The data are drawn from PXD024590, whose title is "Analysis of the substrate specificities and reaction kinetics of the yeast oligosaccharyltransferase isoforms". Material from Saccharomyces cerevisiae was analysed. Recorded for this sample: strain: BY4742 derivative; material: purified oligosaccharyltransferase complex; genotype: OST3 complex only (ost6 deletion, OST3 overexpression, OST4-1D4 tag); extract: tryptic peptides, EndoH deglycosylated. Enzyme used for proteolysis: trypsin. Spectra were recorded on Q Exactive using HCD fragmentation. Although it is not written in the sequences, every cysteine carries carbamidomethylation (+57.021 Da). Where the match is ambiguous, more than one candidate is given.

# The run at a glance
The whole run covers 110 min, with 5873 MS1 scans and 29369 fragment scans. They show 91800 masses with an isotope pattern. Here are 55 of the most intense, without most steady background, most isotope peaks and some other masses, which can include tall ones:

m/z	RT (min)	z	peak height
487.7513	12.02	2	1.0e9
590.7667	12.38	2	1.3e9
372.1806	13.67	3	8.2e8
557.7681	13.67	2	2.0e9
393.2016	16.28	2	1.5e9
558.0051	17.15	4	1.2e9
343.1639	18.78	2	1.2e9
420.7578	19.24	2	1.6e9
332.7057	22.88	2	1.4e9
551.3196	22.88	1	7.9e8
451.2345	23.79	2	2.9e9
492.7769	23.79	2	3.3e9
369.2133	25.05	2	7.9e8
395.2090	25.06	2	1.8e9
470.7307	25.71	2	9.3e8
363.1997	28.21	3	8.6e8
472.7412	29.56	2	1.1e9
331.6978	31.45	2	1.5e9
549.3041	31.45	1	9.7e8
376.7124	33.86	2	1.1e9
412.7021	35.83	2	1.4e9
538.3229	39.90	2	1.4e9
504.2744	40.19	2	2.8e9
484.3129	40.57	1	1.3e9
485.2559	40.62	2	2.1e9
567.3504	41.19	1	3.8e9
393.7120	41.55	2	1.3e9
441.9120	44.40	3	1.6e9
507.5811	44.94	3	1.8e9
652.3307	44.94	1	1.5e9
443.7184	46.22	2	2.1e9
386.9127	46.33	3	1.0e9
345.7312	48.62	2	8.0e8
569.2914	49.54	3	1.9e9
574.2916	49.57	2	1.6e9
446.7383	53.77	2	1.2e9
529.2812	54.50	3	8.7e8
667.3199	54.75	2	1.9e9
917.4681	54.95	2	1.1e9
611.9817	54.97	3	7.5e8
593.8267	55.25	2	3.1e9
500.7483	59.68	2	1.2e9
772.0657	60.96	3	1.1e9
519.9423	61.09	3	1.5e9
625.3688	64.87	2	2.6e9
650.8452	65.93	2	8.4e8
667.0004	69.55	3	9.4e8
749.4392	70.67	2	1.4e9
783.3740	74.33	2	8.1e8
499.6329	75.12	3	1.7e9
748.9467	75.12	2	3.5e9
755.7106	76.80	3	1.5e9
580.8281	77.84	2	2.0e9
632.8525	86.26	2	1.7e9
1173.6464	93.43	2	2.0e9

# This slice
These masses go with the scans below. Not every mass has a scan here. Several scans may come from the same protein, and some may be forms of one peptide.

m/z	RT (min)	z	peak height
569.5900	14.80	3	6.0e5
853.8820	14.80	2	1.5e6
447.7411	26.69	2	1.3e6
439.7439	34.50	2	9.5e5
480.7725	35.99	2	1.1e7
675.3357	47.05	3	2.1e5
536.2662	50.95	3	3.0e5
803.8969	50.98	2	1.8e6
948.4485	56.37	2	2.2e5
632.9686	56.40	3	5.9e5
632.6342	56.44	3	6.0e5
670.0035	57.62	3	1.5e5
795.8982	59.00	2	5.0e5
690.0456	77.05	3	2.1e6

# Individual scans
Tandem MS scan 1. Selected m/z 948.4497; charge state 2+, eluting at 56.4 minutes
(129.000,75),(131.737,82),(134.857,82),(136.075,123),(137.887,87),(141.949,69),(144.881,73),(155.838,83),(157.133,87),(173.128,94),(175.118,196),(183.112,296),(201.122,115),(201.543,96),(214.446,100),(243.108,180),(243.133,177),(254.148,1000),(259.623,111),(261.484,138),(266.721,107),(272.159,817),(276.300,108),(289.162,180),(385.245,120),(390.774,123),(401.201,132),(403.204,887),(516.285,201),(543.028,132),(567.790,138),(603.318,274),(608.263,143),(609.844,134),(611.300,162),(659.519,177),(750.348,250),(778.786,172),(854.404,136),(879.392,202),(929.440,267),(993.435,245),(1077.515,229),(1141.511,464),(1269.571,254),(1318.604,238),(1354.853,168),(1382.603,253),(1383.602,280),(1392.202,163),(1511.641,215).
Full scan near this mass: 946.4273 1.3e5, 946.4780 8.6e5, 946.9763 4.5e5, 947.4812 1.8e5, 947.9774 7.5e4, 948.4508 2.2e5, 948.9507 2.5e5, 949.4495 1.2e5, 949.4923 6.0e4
Proposed sequence: ISALENQFNEM[Oxidation]SLNNR
Confidence: very strong
Source protein: Uncharacterized protein YEL043W (YEL043W, P32618)
Peak identities:
173.128: a2
175.118: y1
183.112: b2-H2O
201.122: b2
243.108: int. NQ
243.133: int. LE
254.148: b3-H2O
272.159: b3
289.162: y2
385.245: b4
401.201: int. SALE
403.204: y3
516.285: y4
603.318: y5
611.300: b6-NH3
750.348: y6
879.392: y7
929.440: y8-CH4SO
993.435: y8
1318.604: y11-CH4SO
1382.603: y11
1383.602: y11 M+1
1511.641: y12

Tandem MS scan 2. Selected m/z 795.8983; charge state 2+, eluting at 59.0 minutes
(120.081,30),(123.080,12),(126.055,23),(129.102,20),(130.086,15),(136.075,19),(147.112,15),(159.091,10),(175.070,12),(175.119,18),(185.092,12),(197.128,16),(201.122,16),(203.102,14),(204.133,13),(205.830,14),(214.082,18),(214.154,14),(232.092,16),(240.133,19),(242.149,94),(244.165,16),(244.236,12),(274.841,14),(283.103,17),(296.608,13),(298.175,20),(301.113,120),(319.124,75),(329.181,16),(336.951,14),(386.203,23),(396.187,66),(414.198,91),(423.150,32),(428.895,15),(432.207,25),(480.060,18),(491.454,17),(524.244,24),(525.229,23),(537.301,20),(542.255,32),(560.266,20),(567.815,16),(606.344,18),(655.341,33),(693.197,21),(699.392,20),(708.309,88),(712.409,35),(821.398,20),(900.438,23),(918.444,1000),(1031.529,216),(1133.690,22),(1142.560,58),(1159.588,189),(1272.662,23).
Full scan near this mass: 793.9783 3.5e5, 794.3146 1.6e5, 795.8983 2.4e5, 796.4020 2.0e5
Proposed sequence: SSGSIQLPLSNNMSR
Confidence: very strong
Source protein: Uncharacterized protein YEL043W (YEL043W, P32618)
Peak identities:
175.070: b2
175.119: y1
201.122: int. SI
214.082: b3-H2O
214.154: int. IQ-CO
232.092: b3
242.149: int. IQ
298.175: int. PLS
301.113: b4-H2O
319.124: b4
329.181: int. SIQ
386.203: int. GSIQ
414.198: b5-H2O
432.207: b5
542.255: b6-H2O
560.266: b6
655.341: b7-H2O
708.309: y6
821.398: y7
900.438: y8-H2O
918.444: y8
1031.529: y9
1142.560: y10-NH3
1159.588: y10
1272.662: y11

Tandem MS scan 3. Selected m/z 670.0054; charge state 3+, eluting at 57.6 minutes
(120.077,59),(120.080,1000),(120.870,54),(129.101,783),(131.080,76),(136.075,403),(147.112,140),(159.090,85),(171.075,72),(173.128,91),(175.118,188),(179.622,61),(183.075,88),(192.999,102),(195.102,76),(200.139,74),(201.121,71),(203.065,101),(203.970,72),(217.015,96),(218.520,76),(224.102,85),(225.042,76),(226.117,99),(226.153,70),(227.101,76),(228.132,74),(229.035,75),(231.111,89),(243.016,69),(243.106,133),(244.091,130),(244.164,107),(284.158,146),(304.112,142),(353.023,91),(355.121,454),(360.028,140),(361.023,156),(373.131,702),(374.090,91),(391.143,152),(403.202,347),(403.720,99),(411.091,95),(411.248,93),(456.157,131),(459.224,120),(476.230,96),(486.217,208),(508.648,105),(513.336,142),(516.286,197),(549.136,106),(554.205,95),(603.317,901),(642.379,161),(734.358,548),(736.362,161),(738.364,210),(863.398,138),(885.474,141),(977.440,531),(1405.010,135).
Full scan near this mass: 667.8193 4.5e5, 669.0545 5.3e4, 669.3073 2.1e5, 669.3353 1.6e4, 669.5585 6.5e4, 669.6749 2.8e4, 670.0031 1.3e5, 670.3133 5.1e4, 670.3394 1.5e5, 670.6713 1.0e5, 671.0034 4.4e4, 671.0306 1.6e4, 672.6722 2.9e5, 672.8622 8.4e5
Relative to scan 1, this peptide measures about 112.11 Da heavier. Recurring here: scan 1's y1, y3, y4 and y5.
Proposed sequence: KISALENQFNEMSLNNR
Confidence: very strong
Source protein: Uncharacterized protein YEL043W (YEL043W, P32618)
Peak identities:
120.080: imm F
175.118: y1
403.202: y3
513.336: b5
516.286: y4
603.317: y5
642.379: b6
734.358: y6
863.398: y7
977.440: y8

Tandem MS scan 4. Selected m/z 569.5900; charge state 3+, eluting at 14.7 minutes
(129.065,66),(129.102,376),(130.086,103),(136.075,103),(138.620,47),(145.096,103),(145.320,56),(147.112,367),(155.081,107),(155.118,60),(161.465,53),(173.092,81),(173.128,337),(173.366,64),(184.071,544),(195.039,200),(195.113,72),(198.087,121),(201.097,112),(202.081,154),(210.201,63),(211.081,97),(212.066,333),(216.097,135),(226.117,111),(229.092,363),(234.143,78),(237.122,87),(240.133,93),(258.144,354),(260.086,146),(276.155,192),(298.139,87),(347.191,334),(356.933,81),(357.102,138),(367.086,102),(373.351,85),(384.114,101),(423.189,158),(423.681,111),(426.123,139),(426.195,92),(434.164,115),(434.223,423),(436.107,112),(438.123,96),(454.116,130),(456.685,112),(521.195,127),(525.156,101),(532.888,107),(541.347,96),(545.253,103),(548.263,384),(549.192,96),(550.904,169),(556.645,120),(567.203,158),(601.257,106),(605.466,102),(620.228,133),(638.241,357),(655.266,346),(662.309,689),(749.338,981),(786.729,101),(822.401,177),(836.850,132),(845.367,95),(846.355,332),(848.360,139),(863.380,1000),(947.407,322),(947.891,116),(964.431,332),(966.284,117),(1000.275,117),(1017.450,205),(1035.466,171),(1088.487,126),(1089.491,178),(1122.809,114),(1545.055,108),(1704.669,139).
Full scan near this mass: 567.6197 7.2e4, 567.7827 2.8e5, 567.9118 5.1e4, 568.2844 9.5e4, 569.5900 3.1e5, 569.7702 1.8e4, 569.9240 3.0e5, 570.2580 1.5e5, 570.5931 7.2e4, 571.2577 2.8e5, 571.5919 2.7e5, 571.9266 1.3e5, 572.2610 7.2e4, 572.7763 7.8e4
Proposed sequence: NNGDSLAATNSNNSAEK
Confidence: very strong
Source protein: Uncharacterized protein YEL043W (YEL043W, P32618)
Peak identities:
129.102: y1-H2O
130.086: y1-NH3
145.096: int. AT-CO
147.112: y1
155.081: int. AT-H2O
173.092: int. AT
184.071: int. NS-H2O
198.087: int. TN-H2O
201.097: a2
202.081: int. NS
211.081: b2-H2O
212.066: b2-NH3
216.097: int. TN
229.092: b2
258.144: y2-H2O
260.086: int. GDS
276.155: y2
347.191: y3
384.114: b4-NH3
423.189: y8-H2O++
423.681: y8-NH3++
434.223: y4
548.263: y5
601.257: b6
655.266: b7-NH3
662.309: y6
749.338: y7
845.367: y8-H2O
846.355: y8-NH3
863.380: y8
947.407: y9-NH3
964.431: y9
1017.450: y10-H2O
1035.466: y10
1088.487: y11-H2O

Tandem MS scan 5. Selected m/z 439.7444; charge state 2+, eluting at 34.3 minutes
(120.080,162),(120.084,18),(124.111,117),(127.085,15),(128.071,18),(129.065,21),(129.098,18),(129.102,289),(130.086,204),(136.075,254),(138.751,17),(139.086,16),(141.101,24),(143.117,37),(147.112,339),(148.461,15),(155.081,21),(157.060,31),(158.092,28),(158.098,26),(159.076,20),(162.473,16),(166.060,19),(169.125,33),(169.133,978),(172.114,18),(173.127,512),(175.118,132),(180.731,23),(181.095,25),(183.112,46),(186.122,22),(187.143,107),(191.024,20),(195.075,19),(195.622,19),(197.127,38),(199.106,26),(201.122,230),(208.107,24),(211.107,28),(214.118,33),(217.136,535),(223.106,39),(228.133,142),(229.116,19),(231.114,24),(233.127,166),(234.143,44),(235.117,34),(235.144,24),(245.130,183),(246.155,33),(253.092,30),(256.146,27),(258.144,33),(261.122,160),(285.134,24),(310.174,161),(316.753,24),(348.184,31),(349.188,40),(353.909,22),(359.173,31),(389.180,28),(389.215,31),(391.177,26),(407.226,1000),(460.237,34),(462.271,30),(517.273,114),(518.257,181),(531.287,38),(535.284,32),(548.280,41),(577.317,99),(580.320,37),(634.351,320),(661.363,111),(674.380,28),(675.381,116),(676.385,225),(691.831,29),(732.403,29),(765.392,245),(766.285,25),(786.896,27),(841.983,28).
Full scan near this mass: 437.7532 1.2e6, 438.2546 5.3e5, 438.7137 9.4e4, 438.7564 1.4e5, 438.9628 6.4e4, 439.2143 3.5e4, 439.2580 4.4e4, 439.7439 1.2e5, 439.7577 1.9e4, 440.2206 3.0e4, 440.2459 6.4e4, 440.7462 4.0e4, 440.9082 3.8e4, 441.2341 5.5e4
Proposed sequence: LMVQPYK
Confidence: very strong
Source protein: Uncharacterized protein YEL043W (YEL043W, P32618)
Peak identities:
129.102: y1-H2O
130.086: y1-NH3
136.075: imm Y
147.112: y1
217.136: a2
245.130: b2
310.174: y2
359.173: int. MVQ
389.180: int. QPY
389.215: y3-H2O
407.226: y3
517.273: y4-H2O
518.257: y4-NH3
535.284: y4
634.351: y5
765.392: y6

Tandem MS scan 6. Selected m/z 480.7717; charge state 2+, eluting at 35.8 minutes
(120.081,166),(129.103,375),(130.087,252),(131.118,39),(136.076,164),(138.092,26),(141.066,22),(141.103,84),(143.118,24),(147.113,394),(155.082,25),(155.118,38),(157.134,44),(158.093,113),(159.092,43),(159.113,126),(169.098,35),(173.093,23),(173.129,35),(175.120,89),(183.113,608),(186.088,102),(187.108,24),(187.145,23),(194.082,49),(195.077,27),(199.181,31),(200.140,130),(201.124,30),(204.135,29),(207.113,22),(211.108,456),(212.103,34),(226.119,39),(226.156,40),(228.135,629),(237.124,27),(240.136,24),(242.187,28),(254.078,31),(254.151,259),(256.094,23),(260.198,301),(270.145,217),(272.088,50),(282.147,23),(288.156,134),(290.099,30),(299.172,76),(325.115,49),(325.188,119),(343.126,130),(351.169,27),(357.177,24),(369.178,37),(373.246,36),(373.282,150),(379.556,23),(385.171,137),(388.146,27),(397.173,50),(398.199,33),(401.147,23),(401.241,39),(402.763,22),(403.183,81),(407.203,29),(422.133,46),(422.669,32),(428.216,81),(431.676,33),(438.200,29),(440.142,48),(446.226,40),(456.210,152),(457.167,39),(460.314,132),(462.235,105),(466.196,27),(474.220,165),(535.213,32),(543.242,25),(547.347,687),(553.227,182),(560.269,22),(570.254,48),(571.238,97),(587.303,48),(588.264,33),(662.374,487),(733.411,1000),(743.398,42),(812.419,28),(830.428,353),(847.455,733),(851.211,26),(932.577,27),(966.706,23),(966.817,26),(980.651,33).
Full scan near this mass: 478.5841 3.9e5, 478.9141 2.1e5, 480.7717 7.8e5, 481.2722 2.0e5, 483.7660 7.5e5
Proposed sequence: LNADSSLIK
Confidence: very strong
Source protein: Uncharacterized protein YEL043W (YEL043W, P32618)
Peak identities:
129.103: y1-H2O
130.087: y1-NH3
147.113: y1
158.093: int. NA-CO
173.129: int. SL-CO
183.113: int. SL-H2O
186.088: int. NA
200.140: a2
201.124: int. SL
211.108: b2-NH3
228.135: b2
242.187: y2-H2O
260.198: y2
270.145: int. SSL-H2O
272.088: int. DSS-H2O
282.147: b3-NH3
288.156: int. SSL
290.099: int. DSS
299.172: b3
373.282: y3
388.146: int. NADS
397.173: b4-NH3
401.241: int. SSLI
403.183: int. DSSL
460.314: y4
547.347: y5
560.269: a6
570.254: b6-H2O
571.238: b6-NH3
588.264: b6
662.374: y6
733.411: y7
830.428: y8-NH3
847.455: y8

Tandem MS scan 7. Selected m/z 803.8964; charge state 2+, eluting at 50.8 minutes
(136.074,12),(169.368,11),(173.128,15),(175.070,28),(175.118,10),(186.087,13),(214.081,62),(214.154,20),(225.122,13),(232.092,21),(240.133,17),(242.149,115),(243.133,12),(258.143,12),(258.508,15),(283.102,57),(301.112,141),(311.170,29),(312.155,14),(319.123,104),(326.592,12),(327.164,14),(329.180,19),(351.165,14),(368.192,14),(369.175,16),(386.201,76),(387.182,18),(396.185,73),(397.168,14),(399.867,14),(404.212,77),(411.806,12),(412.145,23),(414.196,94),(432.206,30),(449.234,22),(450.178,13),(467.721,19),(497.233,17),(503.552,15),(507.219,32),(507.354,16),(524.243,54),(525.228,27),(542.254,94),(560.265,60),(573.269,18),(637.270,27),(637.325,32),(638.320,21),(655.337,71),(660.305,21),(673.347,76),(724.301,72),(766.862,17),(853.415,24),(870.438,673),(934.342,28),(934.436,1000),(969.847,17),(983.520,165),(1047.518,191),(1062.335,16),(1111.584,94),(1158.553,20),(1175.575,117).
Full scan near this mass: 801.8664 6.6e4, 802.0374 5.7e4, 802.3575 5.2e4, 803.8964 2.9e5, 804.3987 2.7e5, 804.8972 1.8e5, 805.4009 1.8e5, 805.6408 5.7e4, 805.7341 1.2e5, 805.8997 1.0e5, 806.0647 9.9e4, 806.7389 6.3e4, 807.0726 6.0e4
Compared with scan 2, the neutral mass is about 16.00 Da heavier. Recurring here: scan 2's b2, b3, b4, b5, b6 and y1. Shifted by that mass: scan 2's y6 to 724.301, y8 to 934.436, y9 to 1047.518, y10 to 1175.575.
Proposed sequence: SSGSIQLPLSNNM[Oxidation]SR
Confidence: very strong
Source protein: Uncharacterized protein YEL043W (YEL043W, P32618)
Peak identities:
175.070: b2
175.118: y1
214.081: b3-H2O
214.154: int. IQ-CO
232.092: b3
240.133: int. GSI-H2O
242.149: int. IQ
258.143: int. GSI
301.112: b4-H2O
311.170: int. SIQ-H2O
319.123: b4
329.180: int. SIQ
386.201: int. GSIQ
404.212: a5
414.196: b5-H2O
432.206: b5
467.721: y8++
542.254: b6-H2O
560.265: b6
573.269: y5-CH4SO
637.270: y5
655.337: b7-H2O
660.305: y6-CH4SO
673.347: b7
724.301: y6
870.438: y8-CH4SO
934.436: y8
983.520: y9-CH4SO
1047.518: y9
1111.584: y10-CH4SO
1158.553: y10-NH3
1175.575: y10

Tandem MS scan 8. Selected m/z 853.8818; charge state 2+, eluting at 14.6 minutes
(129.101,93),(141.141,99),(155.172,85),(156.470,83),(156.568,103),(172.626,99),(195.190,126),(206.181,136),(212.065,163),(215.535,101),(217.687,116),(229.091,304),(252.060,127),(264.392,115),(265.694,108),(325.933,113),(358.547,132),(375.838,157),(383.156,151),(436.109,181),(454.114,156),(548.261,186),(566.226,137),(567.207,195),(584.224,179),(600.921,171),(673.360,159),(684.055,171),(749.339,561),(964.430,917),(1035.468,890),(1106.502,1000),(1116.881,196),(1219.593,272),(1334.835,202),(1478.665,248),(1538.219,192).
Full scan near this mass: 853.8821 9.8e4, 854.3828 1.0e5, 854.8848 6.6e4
Same neutral mass as scan 4, at another charge and at about the same time. Recurring here: that scan's b2, y5, y7, y9 and y10.
Proposed sequence: NNGDSLAATNSNNSAEK
Confidence: strong
Source protein: Uncharacterized protein YEL043W (YEL043W, P32618)
Peak identities:
129.101: y1-H2O
212.065: b2-NH3
229.091: b2
548.261: y5
584.224: b6-NH3
749.339: y7
964.430: y9
1035.468: y10
1106.502: y11
1219.593: y12
1478.665: y15

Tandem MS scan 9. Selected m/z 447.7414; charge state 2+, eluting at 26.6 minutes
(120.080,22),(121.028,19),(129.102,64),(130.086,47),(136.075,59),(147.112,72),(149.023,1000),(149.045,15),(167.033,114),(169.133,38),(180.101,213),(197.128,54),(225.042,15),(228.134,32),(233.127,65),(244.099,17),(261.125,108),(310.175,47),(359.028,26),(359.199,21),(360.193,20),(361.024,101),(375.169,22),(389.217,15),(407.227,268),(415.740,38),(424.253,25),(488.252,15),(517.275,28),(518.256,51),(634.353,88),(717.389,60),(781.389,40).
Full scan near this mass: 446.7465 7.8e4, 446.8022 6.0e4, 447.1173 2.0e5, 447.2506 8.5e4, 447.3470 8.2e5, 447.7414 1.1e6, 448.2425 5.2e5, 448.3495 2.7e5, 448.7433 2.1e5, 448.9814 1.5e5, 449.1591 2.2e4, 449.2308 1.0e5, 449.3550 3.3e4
Compared with scan 5, the neutral mass is about 15.99 Da heavier. Recurring here: scan 5's y1, y2, y3 and y5. Moved by the same mass: that scan's b2 to 261.125, y6 to 781.389.
Proposed sequence: LM[Oxidation]VQPYK
Confidence: very strong
Source protein: Uncharacterized protein YEL043W (YEL043W, P32618)
Peak identities:
129.102: y1-H2O
130.086: y1-NH3
136.075: imm Y
147.112: y1
197.128: b2-CH4SO
261.125: b2
310.175: y2
360.193: b3
375.169: int. M[Oxidation]VQ
389.217: y3-H2O
407.227: y3
415.740: parent-CH4SO++
424.253: b4-CH4SO
488.252: b4
517.275: y4-H2O
518.256: y4-NH3
634.353: y5
717.389: y6-CH4SO
781.389: y6

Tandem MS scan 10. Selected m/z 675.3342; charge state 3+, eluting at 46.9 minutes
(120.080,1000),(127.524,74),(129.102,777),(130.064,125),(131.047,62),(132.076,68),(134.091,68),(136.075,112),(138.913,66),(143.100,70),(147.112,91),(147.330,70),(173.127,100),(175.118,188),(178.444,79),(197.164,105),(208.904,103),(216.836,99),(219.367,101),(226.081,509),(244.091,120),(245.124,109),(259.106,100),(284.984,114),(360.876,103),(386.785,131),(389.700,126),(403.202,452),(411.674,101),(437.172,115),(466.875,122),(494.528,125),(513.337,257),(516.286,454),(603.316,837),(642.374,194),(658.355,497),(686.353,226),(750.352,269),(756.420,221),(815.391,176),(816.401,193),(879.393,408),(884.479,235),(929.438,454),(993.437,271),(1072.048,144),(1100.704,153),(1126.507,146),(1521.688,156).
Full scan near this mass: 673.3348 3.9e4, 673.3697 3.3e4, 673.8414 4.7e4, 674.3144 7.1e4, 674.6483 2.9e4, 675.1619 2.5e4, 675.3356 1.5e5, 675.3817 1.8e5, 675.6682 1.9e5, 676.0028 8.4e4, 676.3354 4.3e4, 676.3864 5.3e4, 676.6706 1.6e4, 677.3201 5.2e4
Compared with scan 3, the neutral mass is about 15.99 Da heavier. The peaks in common include scan 3's b5, b6, y1, y3, y4 and y5. Moved by the same mass: scan 3's y6 to 750.352, y7 to 879.393, y8 to 993.437.
Proposed sequence: KISALENQFNEM[Oxidation]SLNNR
Confidence: very strong
Source protein: Uncharacterized protein YEL043W (YEL043W, P32618)
Peak identities:
120.080: imm F
175.118: y1
226.081: int. EN-H2O
244.091: int. EN
403.202: y3
513.337: b5
516.286: y4
603.316: y5
642.374: b6
686.353: y6-CH4SO
750.352: y6
756.420: b7
815.391: y7-CH4SO
879.393: y7
884.479: b8
929.438: y8-CH4SO
993.437: y8

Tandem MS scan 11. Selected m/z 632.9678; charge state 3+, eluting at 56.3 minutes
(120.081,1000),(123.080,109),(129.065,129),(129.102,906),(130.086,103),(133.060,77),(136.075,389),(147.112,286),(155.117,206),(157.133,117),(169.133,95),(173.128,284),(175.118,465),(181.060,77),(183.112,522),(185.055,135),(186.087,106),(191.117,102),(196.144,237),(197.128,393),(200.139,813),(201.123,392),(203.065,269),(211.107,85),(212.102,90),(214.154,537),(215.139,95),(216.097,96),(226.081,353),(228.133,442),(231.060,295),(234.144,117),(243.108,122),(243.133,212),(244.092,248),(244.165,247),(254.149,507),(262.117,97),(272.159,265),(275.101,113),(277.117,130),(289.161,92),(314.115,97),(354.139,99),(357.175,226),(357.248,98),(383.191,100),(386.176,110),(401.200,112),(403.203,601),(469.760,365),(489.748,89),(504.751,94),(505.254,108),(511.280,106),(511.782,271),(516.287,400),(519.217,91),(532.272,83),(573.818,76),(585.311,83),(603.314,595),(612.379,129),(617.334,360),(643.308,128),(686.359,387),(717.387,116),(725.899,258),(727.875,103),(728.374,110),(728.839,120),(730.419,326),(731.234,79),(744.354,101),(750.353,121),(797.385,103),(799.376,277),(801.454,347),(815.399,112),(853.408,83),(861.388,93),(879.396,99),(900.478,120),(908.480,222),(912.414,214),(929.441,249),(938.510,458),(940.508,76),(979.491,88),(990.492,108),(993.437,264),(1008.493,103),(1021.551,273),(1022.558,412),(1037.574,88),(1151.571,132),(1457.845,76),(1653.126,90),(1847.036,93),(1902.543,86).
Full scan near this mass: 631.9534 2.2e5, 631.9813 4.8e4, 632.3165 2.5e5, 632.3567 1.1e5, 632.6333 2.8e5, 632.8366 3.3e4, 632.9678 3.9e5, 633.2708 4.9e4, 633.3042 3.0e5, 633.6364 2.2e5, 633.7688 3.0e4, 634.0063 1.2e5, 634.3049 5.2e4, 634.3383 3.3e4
Proposed sequence: ISALENQFNEM[Oxidation]SLNNR picked at isotope +1
Confidence: weak
Could also be: ISALEN[Deamidated]QFNEM[Oxidation]SLNNR - very weak; ISALENQ[Deamidated]FNEM[Oxidation]SLNNR - very weak
Source protein: Uncharacterized protein YEL043W (YEL043W, P32618)
Peak identities, taking the likeliest candidate:
120.081: imm F
173.128: a2
175.118: y1
183.112: b2-H2O
201.123: b2
244.165: a3
254.149: b3-H2O
272.159: b3
289.161: y2
357.175: int. LEN
386.176: y3-NH3
401.200: int. SALE
403.203: y3
516.287: y4
519.217: int. ENQF
585.311: y5-H2O
603.314: y5
686.359: y6-CH4SO
750.353: y6
815.399: y7-CH4SO
861.388: y7-H2O
879.396: y7
929.441: y8-CH4SO
993.437: y8

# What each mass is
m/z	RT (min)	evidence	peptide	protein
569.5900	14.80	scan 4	NNGDSLAATNSNNSAEK	YEL043W
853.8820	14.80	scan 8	NNGDSLAATNSNNSAEK	YEL043W
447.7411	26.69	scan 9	LM[Oxidation]VQPYK	YEL043W
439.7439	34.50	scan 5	LMVQPYK	YEL043W
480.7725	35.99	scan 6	LNADSSLIK	YEL043W
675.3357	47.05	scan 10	KISALENQFNEM[Oxidation]SLNNR	YEL043W
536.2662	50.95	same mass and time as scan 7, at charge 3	SSGSIQLPLSNNM[Oxidation]SR	YEL043W
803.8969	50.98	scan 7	SSGSIQLPLSNNM[Oxidation]SR	YEL043W
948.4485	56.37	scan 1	ISALENQFNEM[Oxidation]SLNNR	YEL043W
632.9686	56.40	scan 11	ISALENQFNEM[Oxidation]SLNNR picked at isotope +1 (uncertain)	YEL043W
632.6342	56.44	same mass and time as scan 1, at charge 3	ISALENQFNEM[Oxidation]SLNNR	YEL043W
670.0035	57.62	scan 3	KISALENQFNEMSLNNR	YEL043W
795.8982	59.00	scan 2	SSGSIQLPLSNNMSR	YEL043W
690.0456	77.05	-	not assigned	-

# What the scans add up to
- Scans 1, 2, 3, 4, 5, 6, 7, 8, 9, 10 and 11: 6 peptides of Uncharacterized protein YEL043W (YEL043W, P32618). These scans cover residues 425-433, 459-475, 481-504 and 507-521 of its 956 residues.